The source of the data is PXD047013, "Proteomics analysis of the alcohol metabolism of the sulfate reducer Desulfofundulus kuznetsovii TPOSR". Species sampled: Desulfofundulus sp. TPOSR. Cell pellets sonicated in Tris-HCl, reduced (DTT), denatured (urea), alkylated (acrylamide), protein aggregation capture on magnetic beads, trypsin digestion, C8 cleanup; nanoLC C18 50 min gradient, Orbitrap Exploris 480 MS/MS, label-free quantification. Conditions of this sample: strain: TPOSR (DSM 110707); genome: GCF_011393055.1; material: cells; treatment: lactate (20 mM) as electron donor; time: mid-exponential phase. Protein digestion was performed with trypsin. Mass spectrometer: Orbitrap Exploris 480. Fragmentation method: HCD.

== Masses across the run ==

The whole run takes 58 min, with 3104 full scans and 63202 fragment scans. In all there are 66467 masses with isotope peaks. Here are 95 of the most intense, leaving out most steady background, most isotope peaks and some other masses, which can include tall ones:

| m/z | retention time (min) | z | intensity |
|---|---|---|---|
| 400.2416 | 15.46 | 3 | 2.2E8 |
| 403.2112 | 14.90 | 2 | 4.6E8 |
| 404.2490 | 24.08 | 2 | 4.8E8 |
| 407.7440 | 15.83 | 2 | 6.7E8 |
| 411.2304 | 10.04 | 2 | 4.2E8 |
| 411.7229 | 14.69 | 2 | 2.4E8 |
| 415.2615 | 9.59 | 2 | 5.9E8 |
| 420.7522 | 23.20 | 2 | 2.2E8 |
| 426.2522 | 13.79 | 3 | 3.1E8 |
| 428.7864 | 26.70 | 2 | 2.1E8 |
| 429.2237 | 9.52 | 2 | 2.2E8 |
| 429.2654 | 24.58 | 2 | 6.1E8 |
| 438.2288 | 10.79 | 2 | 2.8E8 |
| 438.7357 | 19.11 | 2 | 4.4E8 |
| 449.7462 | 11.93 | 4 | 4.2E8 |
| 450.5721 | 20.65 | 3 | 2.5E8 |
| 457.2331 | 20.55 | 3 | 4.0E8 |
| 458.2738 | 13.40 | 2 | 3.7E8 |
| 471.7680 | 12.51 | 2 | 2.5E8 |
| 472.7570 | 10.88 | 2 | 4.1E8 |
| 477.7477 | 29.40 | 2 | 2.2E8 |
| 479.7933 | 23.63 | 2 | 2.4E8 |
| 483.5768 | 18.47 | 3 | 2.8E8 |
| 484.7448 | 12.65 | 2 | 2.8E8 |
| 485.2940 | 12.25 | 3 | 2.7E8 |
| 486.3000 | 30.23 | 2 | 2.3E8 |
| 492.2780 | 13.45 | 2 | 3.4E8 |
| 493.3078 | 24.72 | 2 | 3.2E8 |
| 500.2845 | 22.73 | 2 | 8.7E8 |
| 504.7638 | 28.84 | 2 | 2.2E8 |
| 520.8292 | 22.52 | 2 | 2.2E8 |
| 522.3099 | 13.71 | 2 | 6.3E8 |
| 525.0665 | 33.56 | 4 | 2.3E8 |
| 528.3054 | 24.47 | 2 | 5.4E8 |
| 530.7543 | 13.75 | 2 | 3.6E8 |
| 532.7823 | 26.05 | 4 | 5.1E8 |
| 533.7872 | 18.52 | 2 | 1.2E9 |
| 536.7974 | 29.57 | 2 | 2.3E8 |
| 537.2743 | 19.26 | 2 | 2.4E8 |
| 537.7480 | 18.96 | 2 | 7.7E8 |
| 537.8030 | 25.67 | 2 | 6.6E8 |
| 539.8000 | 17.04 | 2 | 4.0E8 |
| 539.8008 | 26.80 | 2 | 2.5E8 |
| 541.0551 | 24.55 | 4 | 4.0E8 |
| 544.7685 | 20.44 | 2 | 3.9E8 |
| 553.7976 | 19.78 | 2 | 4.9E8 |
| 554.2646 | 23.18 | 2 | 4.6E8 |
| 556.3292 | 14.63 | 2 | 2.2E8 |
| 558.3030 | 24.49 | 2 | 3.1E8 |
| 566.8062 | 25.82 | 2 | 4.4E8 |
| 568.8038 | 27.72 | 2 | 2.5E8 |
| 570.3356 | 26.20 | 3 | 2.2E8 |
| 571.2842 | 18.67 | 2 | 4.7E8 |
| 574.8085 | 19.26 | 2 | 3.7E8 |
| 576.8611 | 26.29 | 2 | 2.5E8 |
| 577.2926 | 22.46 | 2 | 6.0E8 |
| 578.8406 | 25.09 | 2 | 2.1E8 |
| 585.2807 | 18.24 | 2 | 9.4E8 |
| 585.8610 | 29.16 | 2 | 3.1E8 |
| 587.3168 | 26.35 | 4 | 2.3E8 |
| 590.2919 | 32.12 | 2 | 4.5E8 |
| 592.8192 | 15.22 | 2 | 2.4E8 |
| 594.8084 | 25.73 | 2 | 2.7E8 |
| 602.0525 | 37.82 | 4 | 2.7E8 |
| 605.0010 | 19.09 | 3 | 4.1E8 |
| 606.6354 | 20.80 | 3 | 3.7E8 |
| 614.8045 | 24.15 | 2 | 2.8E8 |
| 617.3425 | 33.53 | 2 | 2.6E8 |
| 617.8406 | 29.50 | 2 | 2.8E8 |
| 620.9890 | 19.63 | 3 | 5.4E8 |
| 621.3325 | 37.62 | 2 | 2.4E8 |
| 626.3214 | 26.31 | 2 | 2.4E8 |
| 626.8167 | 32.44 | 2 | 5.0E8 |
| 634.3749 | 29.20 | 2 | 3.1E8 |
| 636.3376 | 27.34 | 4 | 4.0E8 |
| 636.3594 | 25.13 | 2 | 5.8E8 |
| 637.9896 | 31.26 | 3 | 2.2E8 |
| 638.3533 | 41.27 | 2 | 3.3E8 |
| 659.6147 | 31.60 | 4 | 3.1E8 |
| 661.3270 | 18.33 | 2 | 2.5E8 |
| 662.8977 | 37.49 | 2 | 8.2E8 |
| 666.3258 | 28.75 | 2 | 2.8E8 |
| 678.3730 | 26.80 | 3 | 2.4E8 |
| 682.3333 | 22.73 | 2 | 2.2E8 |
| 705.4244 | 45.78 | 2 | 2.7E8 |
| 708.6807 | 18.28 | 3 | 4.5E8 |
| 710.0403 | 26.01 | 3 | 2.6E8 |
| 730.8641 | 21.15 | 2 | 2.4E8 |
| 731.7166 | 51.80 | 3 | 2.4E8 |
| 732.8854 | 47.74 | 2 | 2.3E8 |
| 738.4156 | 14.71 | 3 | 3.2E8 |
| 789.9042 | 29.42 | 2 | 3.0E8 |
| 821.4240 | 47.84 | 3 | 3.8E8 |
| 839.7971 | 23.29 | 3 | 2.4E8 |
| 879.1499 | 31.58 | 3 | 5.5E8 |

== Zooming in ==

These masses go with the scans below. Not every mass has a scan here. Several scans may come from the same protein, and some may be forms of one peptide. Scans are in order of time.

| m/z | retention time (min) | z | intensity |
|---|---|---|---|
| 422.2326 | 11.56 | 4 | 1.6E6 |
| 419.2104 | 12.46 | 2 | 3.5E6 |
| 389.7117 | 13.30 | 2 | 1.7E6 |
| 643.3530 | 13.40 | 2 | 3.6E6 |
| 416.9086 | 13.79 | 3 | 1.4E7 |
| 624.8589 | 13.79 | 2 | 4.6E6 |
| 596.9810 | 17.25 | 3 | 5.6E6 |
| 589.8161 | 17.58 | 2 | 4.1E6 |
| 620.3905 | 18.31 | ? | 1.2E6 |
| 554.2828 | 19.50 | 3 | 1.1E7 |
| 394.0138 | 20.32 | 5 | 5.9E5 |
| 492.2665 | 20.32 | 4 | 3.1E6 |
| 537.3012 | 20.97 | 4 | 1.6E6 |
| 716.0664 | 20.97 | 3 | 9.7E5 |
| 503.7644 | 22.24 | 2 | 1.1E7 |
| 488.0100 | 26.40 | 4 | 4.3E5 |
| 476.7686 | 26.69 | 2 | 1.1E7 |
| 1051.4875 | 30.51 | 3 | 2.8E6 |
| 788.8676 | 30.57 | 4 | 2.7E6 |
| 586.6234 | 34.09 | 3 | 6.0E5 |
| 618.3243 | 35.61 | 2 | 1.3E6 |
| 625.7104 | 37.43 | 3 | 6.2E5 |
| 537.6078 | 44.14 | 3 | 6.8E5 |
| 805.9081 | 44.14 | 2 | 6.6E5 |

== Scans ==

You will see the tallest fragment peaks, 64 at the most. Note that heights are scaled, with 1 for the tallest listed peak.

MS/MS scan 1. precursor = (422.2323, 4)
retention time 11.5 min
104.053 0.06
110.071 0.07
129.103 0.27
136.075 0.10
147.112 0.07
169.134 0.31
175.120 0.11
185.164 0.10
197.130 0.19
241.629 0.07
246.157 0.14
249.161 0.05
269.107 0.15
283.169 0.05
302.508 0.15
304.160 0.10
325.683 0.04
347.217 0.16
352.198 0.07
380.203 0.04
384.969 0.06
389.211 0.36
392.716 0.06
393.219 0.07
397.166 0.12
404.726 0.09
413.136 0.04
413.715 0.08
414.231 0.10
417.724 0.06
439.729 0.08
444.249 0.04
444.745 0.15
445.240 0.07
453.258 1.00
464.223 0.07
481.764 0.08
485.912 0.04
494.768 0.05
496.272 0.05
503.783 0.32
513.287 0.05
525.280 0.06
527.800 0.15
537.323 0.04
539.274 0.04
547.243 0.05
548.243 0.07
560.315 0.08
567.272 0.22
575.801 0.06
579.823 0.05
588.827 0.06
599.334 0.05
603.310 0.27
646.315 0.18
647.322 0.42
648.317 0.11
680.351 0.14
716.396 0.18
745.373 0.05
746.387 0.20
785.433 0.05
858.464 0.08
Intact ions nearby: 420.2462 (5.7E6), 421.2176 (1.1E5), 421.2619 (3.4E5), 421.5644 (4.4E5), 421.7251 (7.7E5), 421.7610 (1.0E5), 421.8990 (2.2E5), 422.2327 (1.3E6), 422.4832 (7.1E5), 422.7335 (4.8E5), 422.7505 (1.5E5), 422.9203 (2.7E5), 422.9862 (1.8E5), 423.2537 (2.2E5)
What each peak is: y1 147.112, y4 537.323, y5(2+) 347.217, y6(2+) 404.726, y7(2+) 453.258, y7(3+) 302.508, y8(2+) 503.783, y9(2+) 560.315, y10(2+) 588.827, b2 269.107, b3 397.166, b5 567.272, b6 680.351, b8(2+) 439.729, y1-H2O 129.103, y7-H2O(2+) 444.249, y7-NH3(2+) 444.745, y8-H2O(2+) 494.768, y10-H2O(2+) 579.823, a5 539.274, p-H2O(4+) 417.724, Imm-M 104.053, Imm-H 110.071
Peptide: MHQLGLTPDRPHRK
Estimated confidence: firm, 99%
From: DNA gyrase subunit A (gyrA, A0A1M6D0Y0, Desulfofundulus thermosubterraneus)

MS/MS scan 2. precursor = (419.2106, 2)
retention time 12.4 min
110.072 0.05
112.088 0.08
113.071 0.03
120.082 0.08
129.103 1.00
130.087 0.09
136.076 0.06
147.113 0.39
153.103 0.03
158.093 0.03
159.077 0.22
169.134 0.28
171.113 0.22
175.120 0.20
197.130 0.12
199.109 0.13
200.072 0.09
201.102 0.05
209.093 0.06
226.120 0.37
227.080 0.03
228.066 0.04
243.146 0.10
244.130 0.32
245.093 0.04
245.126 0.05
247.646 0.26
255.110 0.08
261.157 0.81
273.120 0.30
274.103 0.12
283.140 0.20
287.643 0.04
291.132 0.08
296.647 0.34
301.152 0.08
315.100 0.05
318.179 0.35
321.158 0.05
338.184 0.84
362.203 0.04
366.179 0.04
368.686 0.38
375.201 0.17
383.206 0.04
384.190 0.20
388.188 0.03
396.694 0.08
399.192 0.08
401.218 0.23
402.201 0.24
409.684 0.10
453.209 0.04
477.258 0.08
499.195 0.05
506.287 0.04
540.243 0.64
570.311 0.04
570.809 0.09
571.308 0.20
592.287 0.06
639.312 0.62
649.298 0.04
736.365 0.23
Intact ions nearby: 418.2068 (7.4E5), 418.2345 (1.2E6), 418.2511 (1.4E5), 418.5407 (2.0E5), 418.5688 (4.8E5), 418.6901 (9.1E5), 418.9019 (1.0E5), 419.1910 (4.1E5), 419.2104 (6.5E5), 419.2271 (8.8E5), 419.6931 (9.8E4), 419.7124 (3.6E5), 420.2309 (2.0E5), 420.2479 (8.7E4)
What each peak is: y1 175.120, y2 338.184, y3 453.209, y4 540.243, y5 639.312, y6 736.365, y6(2+) 368.686, b2 199.109, y1-NH3 158.093, y2-NH3 321.158, a2 171.113, internal PVSD 399.192, Imm-R-NH3 112.088, Imm-Y 136.076
Peptide: TPVSDYR
Estimated confidence: firm, 99%
From: DNA gyrase subunit A (gyrA, A0A1M6D0Y0, Desulfofundulus thermosubterraneus)

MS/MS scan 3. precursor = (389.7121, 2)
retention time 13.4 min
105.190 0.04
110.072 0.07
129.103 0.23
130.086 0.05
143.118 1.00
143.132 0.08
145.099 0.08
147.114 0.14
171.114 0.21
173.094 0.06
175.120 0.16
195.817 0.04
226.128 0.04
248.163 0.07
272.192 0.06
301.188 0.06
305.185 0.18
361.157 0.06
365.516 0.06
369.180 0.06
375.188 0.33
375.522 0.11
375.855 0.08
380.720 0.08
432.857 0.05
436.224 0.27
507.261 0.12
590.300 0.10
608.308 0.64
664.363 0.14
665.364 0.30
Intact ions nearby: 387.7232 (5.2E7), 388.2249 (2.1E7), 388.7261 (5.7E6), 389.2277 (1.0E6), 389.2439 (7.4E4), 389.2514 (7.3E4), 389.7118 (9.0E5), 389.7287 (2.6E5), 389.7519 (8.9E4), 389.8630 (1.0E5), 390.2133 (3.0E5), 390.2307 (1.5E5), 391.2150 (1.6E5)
What each peak is: y1 147.114, y2 248.163, y3 305.185, y4 436.224, y5 507.261, y6 608.308, b2 171.114, y1-H2O 129.103, y1-NH3 130.086, y6-H2O 590.300, a2 143.118, internal TA-CO 145.099, internal TA 173.094, internal TAMG 361.157
Peptide: GITAMGTK
Estimated confidence: firm, 99%
From: DNA gyrase subunit A (gyrA, A0A1M6D0Y0, Desulfofundulus thermosubterraneus)

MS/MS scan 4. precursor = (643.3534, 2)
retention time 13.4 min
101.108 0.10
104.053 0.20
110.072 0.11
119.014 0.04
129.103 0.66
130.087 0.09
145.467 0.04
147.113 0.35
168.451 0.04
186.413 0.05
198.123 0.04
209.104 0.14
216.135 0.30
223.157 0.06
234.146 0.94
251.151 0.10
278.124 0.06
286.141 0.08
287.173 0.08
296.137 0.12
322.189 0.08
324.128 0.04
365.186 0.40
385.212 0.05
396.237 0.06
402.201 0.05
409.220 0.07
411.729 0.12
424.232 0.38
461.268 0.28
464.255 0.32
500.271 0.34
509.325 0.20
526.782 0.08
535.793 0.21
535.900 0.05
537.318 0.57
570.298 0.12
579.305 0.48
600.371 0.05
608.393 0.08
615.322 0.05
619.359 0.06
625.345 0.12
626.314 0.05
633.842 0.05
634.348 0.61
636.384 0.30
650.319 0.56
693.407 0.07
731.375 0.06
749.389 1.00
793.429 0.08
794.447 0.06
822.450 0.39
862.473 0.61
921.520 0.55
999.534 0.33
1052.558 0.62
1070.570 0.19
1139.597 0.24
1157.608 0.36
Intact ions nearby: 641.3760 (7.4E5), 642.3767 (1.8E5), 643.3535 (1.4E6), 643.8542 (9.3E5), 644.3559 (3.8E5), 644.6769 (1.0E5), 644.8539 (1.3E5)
What each peak is: y1 147.113, y2 234.146, y3 365.186, y4 464.255, y6 650.319, y7 749.389, y8 862.473, y9 999.534, y9(2+) 500.271, y10 1070.570, y10(2+) 535.793, y11 1157.608, y11(2+) 579.305, b2 216.135, b3 287.173, b4 424.232, b5 537.318, b6 636.384, b7 693.407, b8 822.450, b8(2+) 411.729, b9 921.520, b9(2+) 461.268, b10 1052.558, b10(2+) 526.782, b11 1139.597, b11(2+) 570.298, y1-H2O 129.103, y1-NH3 130.087, y7-H2O 731.375, b2-H2O 198.123, b6-NH3 619.359, a1 101.108, a4 396.237, a5 509.325, a6 608.393, p-H2O(2+) 634.348, internal AH 209.104, internal HI-CO 223.157, internal HI 251.151, internal SAH-H2O 278.124, internal VGE 286.141, internal SAH 296.137, internal AHI 322.189, internal VGEV 385.212, internal SAHI 409.220, Imm-M 104.053, Imm-H 110.072
Peptide: KSAHIVGEVMSK
Estimated confidence: firm, 99%
From: DNA gyrase subunit A (gyrA, A0A1M6D0Y0, Desulfofundulus thermosubterraneus)

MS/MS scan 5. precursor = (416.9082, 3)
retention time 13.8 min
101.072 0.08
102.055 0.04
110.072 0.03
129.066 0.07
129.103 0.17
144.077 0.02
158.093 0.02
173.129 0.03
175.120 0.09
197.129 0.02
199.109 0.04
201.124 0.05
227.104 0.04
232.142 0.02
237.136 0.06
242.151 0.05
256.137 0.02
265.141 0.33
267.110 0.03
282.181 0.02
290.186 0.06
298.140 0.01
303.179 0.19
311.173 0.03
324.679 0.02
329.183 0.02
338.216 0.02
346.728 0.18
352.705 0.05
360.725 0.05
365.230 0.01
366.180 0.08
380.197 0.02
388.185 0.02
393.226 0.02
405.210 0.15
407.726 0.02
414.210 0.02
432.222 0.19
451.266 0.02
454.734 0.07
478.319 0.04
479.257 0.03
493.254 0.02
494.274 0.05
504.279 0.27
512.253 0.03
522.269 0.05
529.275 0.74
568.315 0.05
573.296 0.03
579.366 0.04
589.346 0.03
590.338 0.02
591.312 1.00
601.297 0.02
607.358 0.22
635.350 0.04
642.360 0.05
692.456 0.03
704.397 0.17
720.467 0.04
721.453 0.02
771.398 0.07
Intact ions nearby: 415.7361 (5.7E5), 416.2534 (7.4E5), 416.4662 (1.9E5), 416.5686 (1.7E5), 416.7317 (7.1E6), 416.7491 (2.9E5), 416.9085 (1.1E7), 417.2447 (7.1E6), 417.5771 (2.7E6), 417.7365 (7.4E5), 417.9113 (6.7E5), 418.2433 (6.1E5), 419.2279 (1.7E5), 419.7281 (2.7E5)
What each peak is: y1 175.120, y2 232.142, y3 303.179, y4 432.222, y5 529.275, y5(2+) 265.141, y6 642.360, y7 771.398, y8(2+) 454.734, y10(2+) 568.315, b4 478.319, b5 607.358, b6(2+) 360.725, y1-NH3 158.093, y4-H2O 414.210, y5-NH3 512.253, y5-H2O(2+) 256.137, b5-H2O 589.346, b5-NH3 590.338, a5 579.366, internal PE-CO 199.109, internal PE 227.104, internal VH 237.136, internal HE 267.110, internal PEA 298.140, internal KVH 365.230, internal VHE 366.180, internal HEI 380.197, internal KVHE 494.274, Imm-E 102.055, Imm-H 110.072
Peptide: LKVHEIPEAGR
Estimated confidence: firm, 99%
From: DNA gyrase subunit A (gyrA, A0A1M6D0Y0, Desulfofundulus thermosubterraneus)
Probable second peptide in the scan: GAISVTER (2+, m/z 416.73): b2 129.066, b3 242.151, b4 329.183, y3 405.210, y4 504.279, y5 591.312, y6 704.397

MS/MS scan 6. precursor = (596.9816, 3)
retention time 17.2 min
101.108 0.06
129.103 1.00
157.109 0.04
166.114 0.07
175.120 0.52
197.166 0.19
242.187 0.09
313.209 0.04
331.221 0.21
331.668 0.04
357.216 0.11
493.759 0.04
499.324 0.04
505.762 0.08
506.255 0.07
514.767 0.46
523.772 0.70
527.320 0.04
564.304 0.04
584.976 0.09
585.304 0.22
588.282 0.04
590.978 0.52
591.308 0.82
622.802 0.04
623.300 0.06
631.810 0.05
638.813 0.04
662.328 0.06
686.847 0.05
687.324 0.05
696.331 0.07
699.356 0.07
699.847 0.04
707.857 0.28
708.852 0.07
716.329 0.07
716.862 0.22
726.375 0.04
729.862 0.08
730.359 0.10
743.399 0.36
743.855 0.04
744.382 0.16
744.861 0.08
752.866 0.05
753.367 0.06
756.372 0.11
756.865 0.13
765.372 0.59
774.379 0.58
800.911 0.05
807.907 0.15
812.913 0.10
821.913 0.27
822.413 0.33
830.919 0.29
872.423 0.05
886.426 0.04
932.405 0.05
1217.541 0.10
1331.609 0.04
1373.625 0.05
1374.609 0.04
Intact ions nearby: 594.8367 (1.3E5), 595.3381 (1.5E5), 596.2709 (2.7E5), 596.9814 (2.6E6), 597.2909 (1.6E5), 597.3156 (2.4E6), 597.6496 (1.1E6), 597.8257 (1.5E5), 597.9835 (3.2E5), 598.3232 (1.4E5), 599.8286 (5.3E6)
What each peak is: y1 175.120, y2 331.221, y2(2+) 166.114, y5 662.328, y5(2+) 331.668, y8(2+) 523.772, y10(2+) 631.810, y12(2+) 716.862, y13(2+) 774.379, y14(2+) 830.919, b2 242.187, b3 357.216, b5 527.320, b7 743.399, b10(2+) 564.304, b13(2+) 729.862, b14(2+) 807.907, y1-H2O 157.109, y2-H2O 313.209, y8-H2O(2+) 514.767, y10-H2O(2+) 622.802, y10-NH3(2+) 623.300, y12-H2O(2+) 707.857, y13-H2O(2+) 765.372, y14-H2O(2+) 821.913, y14-NH3(2+) 822.413, b7-NH3 726.375, a1 101.108, a5 499.324, p-H2O(3+) 590.978, p-NH3(3+) 591.308, b13(2+) M+1 730.359
Peptide: KIDGITDLRDESDRR
Estimated confidence: firm, 99%
From: DNA gyrase subunit A (gyrA, A0A1M6D0Y0, Desulfofundulus thermosubterraneus)

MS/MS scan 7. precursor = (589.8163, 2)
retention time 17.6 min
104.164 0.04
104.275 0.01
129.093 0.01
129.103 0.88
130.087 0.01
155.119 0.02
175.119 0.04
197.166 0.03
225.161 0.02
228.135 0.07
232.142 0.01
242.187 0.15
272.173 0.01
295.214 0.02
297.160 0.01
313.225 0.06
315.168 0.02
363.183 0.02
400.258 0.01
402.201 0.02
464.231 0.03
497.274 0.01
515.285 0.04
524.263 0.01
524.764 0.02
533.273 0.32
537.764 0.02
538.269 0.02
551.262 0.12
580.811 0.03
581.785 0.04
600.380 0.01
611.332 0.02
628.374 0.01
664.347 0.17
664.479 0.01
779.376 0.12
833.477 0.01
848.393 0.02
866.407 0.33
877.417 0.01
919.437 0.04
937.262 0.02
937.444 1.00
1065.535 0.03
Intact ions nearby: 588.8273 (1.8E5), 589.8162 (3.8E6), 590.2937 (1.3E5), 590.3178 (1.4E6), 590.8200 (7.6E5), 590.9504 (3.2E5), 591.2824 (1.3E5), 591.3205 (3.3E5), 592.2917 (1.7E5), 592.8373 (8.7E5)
What each peak is: y1 175.119, y2 232.142, y3 363.183, y4 464.231, y5 551.262, y6 664.347, y7 779.376, y8 866.407, y9 937.444, y10 1065.535, y10(2+) 533.273, b2 242.187, b3 313.225, b4 400.258, b5 515.285, b6 628.374, y8-H2O 848.393, y9-H2O 919.437, y10-H2O(2+) 524.263, y10-NH3(2+) 524.764, b2-NH3 225.161, b3-H2O 295.214, b5-H2O 497.274, p-H2O(2+) 580.811, internal KASD 402.201
Peptide: LKASDISTMGR
Estimated confidence: firm, 99%
From: DNA gyrase subunit A (gyrA, A0A1M6D0Y0, Desulfofundulus thermosubterraneus)

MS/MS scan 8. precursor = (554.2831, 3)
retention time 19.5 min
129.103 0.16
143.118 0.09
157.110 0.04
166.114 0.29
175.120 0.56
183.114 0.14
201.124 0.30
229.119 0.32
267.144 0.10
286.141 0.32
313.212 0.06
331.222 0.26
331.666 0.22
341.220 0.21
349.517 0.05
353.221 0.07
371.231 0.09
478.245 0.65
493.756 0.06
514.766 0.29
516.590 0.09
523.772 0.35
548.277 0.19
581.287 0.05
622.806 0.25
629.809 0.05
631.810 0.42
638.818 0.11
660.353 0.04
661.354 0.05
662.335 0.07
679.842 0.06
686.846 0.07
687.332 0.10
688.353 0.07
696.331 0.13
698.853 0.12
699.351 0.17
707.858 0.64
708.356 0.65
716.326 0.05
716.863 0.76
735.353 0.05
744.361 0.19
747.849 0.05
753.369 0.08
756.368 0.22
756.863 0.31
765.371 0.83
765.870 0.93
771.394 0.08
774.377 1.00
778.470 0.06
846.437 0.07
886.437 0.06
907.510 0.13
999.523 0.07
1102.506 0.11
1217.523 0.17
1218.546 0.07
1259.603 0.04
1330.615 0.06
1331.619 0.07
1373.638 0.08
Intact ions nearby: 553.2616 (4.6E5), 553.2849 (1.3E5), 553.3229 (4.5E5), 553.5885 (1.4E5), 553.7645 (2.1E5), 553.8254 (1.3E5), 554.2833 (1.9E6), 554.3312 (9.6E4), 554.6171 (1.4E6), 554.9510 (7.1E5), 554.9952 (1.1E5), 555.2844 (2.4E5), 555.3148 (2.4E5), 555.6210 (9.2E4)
Against scan 6, this peptide measures about 128.10 Da lighter. Shared peaks include scan 6's y1, y2, y2(2+), y5(2+), y8(2+), y10(2+), y12(2+) and y13(2+). Moved by the same mass: scan 6's b3 to 229.119 (b2 here).
What each peak is: y1 175.120, y2 331.222, y2(2+) 166.114, y4(2+) 267.144, y5(2+) 331.666, y8(2+) 523.772, y9(2+) 581.287, y10(2+) 631.810, y11(2+) 688.353, y12(2+) 716.863, y12(3+) 478.245, y13(2+) 774.377, y13(3+) 516.590, b2 229.119, b3 286.141, b9 999.523, b12 1330.615, y1-H2O 157.110, y2-H2O 313.212, y8-H2O(2+) 514.766, y10-H2O(2+) 622.806, y11-NH3(2+) 679.842, y12-H2O(2+) 707.858, y12-NH3(2+) 708.356, y13-H2O(2+) 765.371, y13-NH3(2+) 765.870, b13-NH3(2+) 735.353, a2 201.124, p-H2O(3+) 548.277, b12 M+1 1331.619
Peptide: IDGITDLRDESDRR
Estimated confidence: firm, 99%
From: DNA gyrase subunit A (gyrA, A0A1M6D0Y0, Desulfofundulus thermosubterraneus)

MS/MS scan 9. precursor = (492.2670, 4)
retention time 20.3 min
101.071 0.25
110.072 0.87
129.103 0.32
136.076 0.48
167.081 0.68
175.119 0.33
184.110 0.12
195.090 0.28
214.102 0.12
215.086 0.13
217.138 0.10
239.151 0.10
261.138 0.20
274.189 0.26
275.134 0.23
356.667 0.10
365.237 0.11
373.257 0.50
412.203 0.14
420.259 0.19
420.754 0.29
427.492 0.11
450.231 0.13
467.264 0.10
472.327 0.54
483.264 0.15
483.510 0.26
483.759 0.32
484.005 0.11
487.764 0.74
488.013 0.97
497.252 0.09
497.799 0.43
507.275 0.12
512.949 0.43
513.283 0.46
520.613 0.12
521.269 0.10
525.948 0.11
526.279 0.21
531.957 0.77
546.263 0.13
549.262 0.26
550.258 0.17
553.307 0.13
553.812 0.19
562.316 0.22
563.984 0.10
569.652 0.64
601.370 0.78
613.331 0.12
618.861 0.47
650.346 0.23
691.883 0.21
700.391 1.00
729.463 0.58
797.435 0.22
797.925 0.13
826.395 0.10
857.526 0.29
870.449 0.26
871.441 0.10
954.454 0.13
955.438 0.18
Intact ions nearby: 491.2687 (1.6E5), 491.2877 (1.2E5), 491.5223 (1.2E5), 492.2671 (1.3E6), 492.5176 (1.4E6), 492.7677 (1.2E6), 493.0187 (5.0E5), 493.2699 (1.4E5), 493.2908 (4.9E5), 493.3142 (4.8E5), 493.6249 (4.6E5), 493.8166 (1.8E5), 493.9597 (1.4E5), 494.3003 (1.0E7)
What each peak is: y1 175.119, y2 274.189, y3 373.257, y4 472.327, y5 601.370, y6 729.463, y6(2+) 365.237, y7 857.526, y8(2+) 497.799, y9(2+) 562.316, y10(2+) 618.861, y11(2+) 700.391, y11(3+) 467.264, y12(3+) 512.949, y13(2+) 797.435, y13(3+) 531.957, y14(3+) 569.652, y14(4+) 427.492, y15(3+) 613.331, y7-H2O(2+) 420.259, y7-NH3(2+) 420.754, y9-H2O(2+) 553.307, y11-NH3(2+) 691.883, b4-H2O 412.203, b5-H2O 549.262, b5-H2O(2+) 275.134, b6-H2O(2+) 356.667, b7-NH3 826.395, b8-H2O 954.454, b8-NH3 955.438, b9-H2O(2+) 546.263, a1 101.071, p-H2O(4+) 487.764, p-NH3(4+) 488.013, internal GH 195.090, Imm-H 110.072, Imm-Y 136.076, y12(3+) M+1 513.283
Peptide: QMLGHYLEHQKEVVVR
Estimated confidence: firm, 99%
From: DNA gyrase subunit A (gyrA, A0A1M6D0Y0, Desulfofundulus thermosubterraneus)

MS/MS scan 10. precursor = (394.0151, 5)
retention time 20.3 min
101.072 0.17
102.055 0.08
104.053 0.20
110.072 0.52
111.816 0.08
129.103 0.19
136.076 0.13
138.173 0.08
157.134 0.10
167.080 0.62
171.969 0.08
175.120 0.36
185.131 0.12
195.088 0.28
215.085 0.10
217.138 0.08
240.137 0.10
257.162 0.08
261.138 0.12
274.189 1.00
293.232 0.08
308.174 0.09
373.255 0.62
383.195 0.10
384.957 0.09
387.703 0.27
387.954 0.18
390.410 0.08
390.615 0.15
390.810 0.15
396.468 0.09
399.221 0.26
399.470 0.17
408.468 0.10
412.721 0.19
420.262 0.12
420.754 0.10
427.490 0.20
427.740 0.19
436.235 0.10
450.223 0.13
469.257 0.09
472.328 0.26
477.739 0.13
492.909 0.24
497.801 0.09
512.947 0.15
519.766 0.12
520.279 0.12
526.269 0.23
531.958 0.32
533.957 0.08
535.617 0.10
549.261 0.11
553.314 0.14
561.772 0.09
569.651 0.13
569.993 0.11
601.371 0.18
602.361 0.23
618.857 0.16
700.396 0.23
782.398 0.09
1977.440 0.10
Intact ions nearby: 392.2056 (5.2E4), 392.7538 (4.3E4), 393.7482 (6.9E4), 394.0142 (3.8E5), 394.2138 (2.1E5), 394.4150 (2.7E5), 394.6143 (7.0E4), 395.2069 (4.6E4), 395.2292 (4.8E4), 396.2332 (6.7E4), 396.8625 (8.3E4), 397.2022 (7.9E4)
The same neutral mass as scan 9, in a different charge state and at about the same time. Shared peaks include that scan's y4, y5, y8(2+), y10(2+), y11(2+), y12(3+), y13(3+) and y14(3+).
What each peak is: y1 175.120, y2 274.189, y3 373.255, y4 472.328, y5 601.371, y8(2+) 497.801, y10(2+) 618.857, y11(2+) 700.396, y12(3+) 512.947, y13(3+) 531.958, y14(3+) 569.651, y2-NH3 257.162, y7-H2O(2+) 420.262, y7-NH3(2+) 420.754, y9-H2O(2+) 553.314, b5-H2O 549.261, b8-H2O(2+) 477.739, a1 101.072, p-H2O(5+) 390.410, p-NH3(5+) 390.615, internal GH 195.088, internal LGH 308.174, Imm-E 102.055, Imm-M 104.053, Imm-H 110.072, Imm-Y 136.076
Peptide: QMLGHYLEHQKEVVVR
Estimated confidence: firm, 99%
From: DNA gyrase subunit A (gyrA, A0A1M6D0Y0, Desulfofundulus thermosubterraneus)

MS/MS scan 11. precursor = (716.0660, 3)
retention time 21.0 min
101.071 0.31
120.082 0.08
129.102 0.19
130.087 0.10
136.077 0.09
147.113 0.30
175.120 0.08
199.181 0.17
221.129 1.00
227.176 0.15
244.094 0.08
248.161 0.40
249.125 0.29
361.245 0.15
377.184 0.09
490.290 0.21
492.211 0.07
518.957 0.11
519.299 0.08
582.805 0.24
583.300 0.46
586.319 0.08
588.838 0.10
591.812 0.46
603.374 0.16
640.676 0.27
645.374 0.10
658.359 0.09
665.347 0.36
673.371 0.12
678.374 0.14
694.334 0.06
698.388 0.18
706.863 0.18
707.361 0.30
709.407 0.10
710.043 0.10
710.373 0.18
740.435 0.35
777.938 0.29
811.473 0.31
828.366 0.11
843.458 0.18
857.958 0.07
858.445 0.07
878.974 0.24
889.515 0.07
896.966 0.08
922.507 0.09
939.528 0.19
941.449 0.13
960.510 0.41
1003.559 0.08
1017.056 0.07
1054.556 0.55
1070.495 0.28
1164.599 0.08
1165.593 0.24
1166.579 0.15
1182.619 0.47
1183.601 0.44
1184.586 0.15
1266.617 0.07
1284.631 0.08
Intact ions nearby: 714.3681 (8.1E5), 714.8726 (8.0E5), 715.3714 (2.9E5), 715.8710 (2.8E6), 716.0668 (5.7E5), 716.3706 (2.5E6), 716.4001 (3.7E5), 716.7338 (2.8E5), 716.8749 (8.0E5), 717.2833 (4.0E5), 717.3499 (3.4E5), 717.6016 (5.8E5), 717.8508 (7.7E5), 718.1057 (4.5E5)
What each peak is: y1 147.113, y10(2+) 588.838, y11(2+) 645.374, y12(2+) 709.407, y13(2+) 777.938, y14(2+) 843.458, y15(2+) 878.974, y15(3+) 586.319, y16(2+) 960.510, y16(3+) 640.676, y17(2+) 1017.056, y17(3+) 678.374, b2 227.176, y1-H2O 129.102, y1-NH3 130.087, a2 199.181, Imm-Q 101.071, Imm-Y 136.077
Peptide: ILYAMHQLGLTPDRPHRK
Estimated confidence: firm, 99%
From: DNA gyrase subunit A (gyrA, A0A1M6D0Y0, Desulfofundulus thermosubterraneus)
Probable second peptide in the scan: TFQDQAHLEITK (2+, m/z 715.87): y2 248.161, b2 249.125, y3 361.245, b3 377.184, y4 490.290, b4 492.211, y5 603.374, y6 740.435, y7 811.473, b7 828.366, y8 939.528, b8 941.449, y9 1054.556, b9 1070.495, y10 1182.619, b11 1284.631

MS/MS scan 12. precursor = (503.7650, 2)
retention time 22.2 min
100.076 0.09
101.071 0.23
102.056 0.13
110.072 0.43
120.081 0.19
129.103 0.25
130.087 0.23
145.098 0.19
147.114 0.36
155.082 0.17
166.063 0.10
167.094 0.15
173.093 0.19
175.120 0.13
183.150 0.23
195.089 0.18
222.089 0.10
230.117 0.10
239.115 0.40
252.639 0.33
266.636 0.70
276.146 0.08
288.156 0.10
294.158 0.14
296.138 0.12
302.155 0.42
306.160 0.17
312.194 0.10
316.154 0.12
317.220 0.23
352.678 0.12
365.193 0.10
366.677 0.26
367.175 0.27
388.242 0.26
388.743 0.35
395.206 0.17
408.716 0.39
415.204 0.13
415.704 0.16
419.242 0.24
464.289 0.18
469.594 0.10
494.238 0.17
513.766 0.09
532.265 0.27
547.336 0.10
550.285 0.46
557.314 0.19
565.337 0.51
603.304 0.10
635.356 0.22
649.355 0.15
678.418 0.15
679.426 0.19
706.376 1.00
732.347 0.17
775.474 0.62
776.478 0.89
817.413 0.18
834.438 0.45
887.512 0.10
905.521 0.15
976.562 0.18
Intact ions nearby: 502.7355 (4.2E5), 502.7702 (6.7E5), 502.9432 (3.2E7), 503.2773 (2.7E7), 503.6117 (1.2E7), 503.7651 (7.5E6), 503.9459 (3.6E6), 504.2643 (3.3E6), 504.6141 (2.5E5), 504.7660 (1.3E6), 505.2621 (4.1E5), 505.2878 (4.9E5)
What each peak is: y1 175.120, y2 306.160, y3 419.242, y4 550.285, y5 649.355, y6 706.376, y7 834.438, b2 173.093, y7-NH3 817.413, b2-H2O 155.082, a2 145.098, Imm-Q 101.071
Peptide: ATQGVMLMR
Estimated confidence: firm, 99%
From: DNA gyrase subunit A (gyrA, A0A1M6D0Y0, Desulfofundulus thermosubterraneus)

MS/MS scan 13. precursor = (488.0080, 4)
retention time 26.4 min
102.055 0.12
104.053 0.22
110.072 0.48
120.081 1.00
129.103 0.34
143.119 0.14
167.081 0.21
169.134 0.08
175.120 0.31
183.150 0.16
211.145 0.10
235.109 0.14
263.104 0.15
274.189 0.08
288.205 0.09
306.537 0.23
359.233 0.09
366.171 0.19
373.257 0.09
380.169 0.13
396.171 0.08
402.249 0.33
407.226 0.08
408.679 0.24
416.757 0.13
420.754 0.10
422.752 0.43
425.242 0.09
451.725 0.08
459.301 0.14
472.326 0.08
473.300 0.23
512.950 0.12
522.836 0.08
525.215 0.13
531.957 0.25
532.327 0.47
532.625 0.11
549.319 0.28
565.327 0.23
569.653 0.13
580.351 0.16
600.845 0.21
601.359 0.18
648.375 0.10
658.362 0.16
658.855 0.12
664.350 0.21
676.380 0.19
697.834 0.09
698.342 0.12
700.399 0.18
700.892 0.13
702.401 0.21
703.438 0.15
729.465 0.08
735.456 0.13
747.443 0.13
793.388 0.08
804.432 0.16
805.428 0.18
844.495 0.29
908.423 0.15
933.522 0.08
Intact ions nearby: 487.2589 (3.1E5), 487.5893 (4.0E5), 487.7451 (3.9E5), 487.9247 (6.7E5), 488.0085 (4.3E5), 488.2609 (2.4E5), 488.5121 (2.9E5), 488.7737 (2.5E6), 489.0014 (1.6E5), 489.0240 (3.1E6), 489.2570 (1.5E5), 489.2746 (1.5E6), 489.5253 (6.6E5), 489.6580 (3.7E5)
Against scan 9, this peptide measures about 17.04 Da lighter. Recurring here: scan 9's y2, y3, y4, y6, y11(2+), y12(3+), y13(3+) and y14(3+).
What each peak is: y1 175.120, y2 274.189, y3 373.257, y4 472.326, y6 729.465, y11(2+) 700.399, y12(3+) 512.950, y13(3+) 531.957, y14(3+) 569.653, y7-NH3(2+) 420.754, Imm-E 102.055, Imm-M 104.053, Imm-H 110.072
Peptide: (-17.03)-QMLGHYLEHQKEVVVR
Estimated confidence: firm, 99%
From: DNA gyrase subunit A (gyrA, A0A1M6D0Y0, Desulfofundulus thermosubterraneus)
Probable second peptide in the scan: HKVEKLPIVDEDFNLR (4+, m/z 488.77): y2 288.205, y3 402.249, y4 549.319, b6 735.456, y6 793.388

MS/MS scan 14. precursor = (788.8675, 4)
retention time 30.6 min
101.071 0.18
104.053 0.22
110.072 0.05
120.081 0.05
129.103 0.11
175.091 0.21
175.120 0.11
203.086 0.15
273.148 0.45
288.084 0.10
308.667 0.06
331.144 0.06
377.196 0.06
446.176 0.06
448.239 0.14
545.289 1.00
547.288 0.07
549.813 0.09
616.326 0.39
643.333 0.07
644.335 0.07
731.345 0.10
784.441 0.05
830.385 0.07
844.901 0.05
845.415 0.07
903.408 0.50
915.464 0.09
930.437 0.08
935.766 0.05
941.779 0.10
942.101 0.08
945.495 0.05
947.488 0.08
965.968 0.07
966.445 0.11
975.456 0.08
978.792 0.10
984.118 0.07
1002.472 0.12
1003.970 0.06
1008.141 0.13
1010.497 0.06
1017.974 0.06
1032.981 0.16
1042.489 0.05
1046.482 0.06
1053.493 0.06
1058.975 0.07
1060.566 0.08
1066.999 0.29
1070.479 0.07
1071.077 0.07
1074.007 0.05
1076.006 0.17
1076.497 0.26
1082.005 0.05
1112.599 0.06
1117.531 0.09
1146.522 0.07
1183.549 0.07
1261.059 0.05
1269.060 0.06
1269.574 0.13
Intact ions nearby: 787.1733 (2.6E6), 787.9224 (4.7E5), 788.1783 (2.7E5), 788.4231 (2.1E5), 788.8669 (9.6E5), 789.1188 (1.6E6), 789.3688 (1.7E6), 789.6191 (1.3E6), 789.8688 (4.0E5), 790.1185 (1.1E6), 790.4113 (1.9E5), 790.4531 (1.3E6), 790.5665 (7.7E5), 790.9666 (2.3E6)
What each peak is: y1 175.120, y3 377.196, y4 448.239, y5 545.289, y5(2+) 273.148, y6 616.326, y6(2+) 308.667, y7 731.345, y9 903.408, y10 1002.472, y12 1146.522, y24(3+) 830.385, y28(3+) 984.118, b2 203.086, b3 331.144, b4 446.176, b9 1070.479, b15(2+) 844.901, b17(2+) 930.437, b18(2+) 1003.970, b20(2+) 1076.006, b24(2+) 1269.060, y21-H2O(2+) 1032.981, b20-H2O(2+) 1066.999, a2 175.091, a9 1042.489, internal DGD 288.084, Imm-Q 101.071, Imm-M 104.053, Imm-H 110.072, Imm-F 120.081
Peptide: MAQDFASRYPLVDGHGNFGSVDGDAPAAMR
Estimated confidence: firm, 99%
From: DNA gyrase subunit A (gyrA, A0A1M6D0Y0, Desulfofundulus thermosubterraneus)

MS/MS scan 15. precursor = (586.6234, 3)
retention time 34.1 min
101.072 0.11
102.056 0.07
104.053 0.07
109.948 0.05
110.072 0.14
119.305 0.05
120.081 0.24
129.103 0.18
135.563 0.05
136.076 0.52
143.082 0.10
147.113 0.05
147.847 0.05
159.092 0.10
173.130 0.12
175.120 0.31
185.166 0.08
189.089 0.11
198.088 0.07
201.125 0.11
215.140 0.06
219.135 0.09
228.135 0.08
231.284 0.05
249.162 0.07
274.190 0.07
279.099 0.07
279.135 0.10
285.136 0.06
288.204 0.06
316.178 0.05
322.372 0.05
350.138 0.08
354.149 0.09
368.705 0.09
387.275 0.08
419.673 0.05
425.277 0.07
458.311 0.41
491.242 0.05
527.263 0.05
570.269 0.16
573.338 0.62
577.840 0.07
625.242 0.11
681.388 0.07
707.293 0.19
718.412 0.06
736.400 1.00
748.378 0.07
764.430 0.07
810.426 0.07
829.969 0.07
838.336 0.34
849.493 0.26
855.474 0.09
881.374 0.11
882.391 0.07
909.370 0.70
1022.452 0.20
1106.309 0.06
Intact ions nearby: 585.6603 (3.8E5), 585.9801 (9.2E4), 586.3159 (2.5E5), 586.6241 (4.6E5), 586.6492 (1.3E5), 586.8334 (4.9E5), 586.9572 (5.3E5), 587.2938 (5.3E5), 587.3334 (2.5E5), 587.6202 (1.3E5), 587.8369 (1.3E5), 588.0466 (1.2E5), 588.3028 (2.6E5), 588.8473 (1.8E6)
What each peak is: y1 175.120, y2 274.190, y3 387.275, y4 458.311, y5 573.338, y6 736.400, y6(2+) 368.705, y7 849.493, b2 285.136, b7 838.336, b7(2+) 419.673, b8 909.370, b9 1022.452, a8 881.374, internal YD 279.099, internal YDA 350.138, internal PHGDM(+15.99)A 625.242, Imm-M 104.053, Imm-H 110.072, Imm-F 120.081, Imm-Y 136.076
Peptide: FHPHGDM(+15.99)AIYDALVR
Estimated confidence: tentative, 55%
Other possibilities: FHPH(+15.99)GDMAIYDALVR (speculative, 25%); FHP(+15.99)HGDMAIYDALVR (speculative, 10%)
From: DNA gyrase subunit A (gyrA, A0A1M6D0Y0, Desulfofundulus thermosubterraneus)

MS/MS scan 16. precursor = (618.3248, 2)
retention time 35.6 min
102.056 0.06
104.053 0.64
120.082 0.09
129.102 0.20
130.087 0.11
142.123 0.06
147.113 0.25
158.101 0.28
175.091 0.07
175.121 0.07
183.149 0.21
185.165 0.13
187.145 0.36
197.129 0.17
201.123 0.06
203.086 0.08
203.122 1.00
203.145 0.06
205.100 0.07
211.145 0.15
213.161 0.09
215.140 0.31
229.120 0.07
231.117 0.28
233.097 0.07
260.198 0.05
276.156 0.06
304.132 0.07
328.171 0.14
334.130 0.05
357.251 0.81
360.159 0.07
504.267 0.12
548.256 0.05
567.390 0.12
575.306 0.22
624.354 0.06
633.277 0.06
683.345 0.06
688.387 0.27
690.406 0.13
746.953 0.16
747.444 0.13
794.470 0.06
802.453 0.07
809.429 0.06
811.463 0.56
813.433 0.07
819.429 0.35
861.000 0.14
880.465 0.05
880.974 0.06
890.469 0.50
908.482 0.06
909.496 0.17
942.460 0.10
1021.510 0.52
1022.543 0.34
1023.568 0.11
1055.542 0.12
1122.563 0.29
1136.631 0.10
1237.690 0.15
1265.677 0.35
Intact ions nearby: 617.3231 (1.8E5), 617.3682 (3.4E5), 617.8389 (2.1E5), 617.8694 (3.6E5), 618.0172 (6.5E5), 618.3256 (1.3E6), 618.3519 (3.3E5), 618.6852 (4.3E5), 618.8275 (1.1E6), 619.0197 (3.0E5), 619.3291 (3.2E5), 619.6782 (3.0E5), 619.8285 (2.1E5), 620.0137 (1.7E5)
What each peak is: y1 147.113, y2 276.156, y4 504.267, y5 575.306, y6 688.387, y7 819.429, y8 890.469, y9 1021.510, y10 1122.563, b2 215.140, b5 548.256, y1-H2O 129.102, y1-NH3 130.087, b2-H2O 197.129, b3-H2O 328.171, a2 187.145, internal TMA 304.132, Imm-E 102.056, Imm-M 104.053
Peptide: ITMAMLADIEK
Estimated confidence: firm, 99%
From: DNA gyrase subunit A (gyrA, A0A1M6D0Y0, Desulfofundulus thermosubterraneus)

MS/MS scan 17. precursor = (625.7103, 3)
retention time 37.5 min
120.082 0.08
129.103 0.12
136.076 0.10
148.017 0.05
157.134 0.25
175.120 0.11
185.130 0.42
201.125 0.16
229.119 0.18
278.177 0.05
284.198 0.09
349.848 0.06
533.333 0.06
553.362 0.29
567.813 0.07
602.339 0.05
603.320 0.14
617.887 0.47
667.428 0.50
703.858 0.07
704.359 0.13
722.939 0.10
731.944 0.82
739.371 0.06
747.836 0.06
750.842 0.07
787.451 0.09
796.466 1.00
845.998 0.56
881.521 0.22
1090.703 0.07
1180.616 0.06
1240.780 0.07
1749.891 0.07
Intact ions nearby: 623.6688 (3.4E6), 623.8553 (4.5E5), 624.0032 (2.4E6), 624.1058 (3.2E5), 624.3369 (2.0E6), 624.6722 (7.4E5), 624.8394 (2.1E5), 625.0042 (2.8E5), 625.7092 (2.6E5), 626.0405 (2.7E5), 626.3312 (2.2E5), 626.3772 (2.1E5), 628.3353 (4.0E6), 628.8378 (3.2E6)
What each peak is: y1 175.120, y10(2+) 553.362, y11(2+) 617.887, y12(2+) 667.428, y13(2+) 731.944, y14(2+) 796.466, y15(2+) 845.998, y16(2+) 881.521, b2 185.130, b3 284.198, y13-H2O(2+) 722.939, y14-H2O(2+) 787.451, a2 157.134, internal VE-CO 201.125, internal VE 229.119
Peptide: LAVEEVEGAILLRPIPR
Estimated confidence: firm, 99%
From: AbrB/MazE/SpoVT family DNA-binding domain-containing protein (GFC01_06555, A0A6N7IPU2, Desulfofundulus thermobenzoicus)

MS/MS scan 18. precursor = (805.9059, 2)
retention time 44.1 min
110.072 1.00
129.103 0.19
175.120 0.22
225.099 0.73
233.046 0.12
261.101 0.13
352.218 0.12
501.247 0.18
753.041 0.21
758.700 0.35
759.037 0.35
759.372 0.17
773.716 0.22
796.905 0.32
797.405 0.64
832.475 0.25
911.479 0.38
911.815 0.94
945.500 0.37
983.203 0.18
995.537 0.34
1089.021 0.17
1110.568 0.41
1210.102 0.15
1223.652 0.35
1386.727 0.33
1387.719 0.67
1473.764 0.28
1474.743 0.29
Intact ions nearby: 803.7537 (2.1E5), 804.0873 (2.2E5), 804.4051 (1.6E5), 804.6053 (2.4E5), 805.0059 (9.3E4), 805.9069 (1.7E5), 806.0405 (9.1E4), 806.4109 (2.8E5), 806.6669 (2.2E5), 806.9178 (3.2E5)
What each peak is: y1 175.120, y8 832.475, y9 995.537, y10 1110.568, y11 1223.652, y12 1386.727, y13 1473.764, b2 225.099, b4 501.247, p-H2O(2+) 796.905, p-NH3(2+) 797.405, Imm-H 110.072
Peptide: HSYLDYAMSVIVGR
Estimated confidence: firm, 99%
From: DNA gyrase subunit A (gyrA, A0A1M6D0Y0, Desulfofundulus thermosubterraneus)

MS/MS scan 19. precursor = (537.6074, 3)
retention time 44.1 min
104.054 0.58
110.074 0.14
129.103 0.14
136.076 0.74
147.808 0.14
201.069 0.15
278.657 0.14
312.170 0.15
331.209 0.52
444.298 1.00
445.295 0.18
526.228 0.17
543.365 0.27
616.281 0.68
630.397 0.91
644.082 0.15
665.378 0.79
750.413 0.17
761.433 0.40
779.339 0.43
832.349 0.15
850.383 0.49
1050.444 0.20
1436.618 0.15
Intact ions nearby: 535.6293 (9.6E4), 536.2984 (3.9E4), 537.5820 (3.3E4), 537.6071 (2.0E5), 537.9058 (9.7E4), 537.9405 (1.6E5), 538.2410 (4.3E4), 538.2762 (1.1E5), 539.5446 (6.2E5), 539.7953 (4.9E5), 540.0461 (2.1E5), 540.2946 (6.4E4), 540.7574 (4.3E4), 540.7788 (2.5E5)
What each peak is: y3 331.209, y4 444.298, y5 543.365, y6 630.397, y7 761.433, b5 616.281, b6 779.339, b7 850.383, b7-H2O 832.349, b9-H2O 1050.444, Imm-M 104.054, Imm-H 110.074, Imm-Y 136.076
Peptide: HSYLDYAMSVIVGR
Estimated confidence: firm, 99%
From: DNA gyrase subunit A (gyrA, A0A1M6D0Y0, Desulfofundulus thermosubterraneus)

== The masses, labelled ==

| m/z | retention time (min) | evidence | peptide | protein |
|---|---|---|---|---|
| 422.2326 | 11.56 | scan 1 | MHQLGLTPDRPHRK | gyrA |
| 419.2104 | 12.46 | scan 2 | TPVSDYR | gyrA |
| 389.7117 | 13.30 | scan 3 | GITAMGTK | gyrA |
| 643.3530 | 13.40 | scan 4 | KSAHIVGEVMSK | gyrA |
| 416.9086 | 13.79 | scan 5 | LKVHEIPEAGR | gyrA |
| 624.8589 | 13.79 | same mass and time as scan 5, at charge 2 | LKVHEIPEAGR | gyrA |
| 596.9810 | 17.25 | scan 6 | KIDGITDLRDESDRR | gyrA |
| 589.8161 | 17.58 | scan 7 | LKASDISTMGR | gyrA |
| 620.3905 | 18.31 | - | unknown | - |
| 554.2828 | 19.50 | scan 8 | IDGITDLRDESDRR | gyrA |
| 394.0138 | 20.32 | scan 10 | QMLGHYLEHQKEVVVR | gyrA |
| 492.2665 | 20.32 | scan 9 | QMLGHYLEHQKEVVVR | gyrA |
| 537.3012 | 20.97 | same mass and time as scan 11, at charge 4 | ILYAMHQLGLTPDRPHRK | gyrA |
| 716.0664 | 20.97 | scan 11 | ILYAMHQLGLTPDRPHRK | gyrA |
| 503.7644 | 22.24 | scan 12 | ATQGVMLMR | gyrA |
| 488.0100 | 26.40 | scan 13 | (-17.03)-QMLGHYLEHQKEVVVR | gyrA |
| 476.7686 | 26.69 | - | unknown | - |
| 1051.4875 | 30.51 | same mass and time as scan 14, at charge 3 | MAQDFASRYPLVDGHGNFGSVDGDAPAAMR | gyrA |
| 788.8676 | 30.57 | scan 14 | MAQDFASRYPLVDGHGNFGSVDGDAPAAMR | gyrA |
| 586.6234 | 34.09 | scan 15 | FHPHGDM(+15.99)AIYDALVR (site uncertain) | gyrA |
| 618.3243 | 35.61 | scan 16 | ITMAMLADIEK | gyrA |
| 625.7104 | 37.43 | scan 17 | LAVEEVEGAILLRPIPR | AbrB/MazE/SpoVT family DNA-binding domain-containing protein (A0A6N7IPU2) |
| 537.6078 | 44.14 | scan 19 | HSYLDYAMSVIVGR | gyrA |
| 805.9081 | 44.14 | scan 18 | HSYLDYAMSVIVGR | gyrA |

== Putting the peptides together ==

- Scans 1, 2, 3, 4, 5, 6, 7, 8, 9, 10, 11, 12, 13, 14, 15, 16, 18 and 19: 15 peptides of DNA gyrase subunit A (gyrA, A0A1M6D0Y0, Desulfofundulus thermosubterraneus). These scans cover residues 20-33, 49-122, 131-141, 285-299, 349-364, 532-539, 568-578, 722-728 and 773-792 of its 809 residues.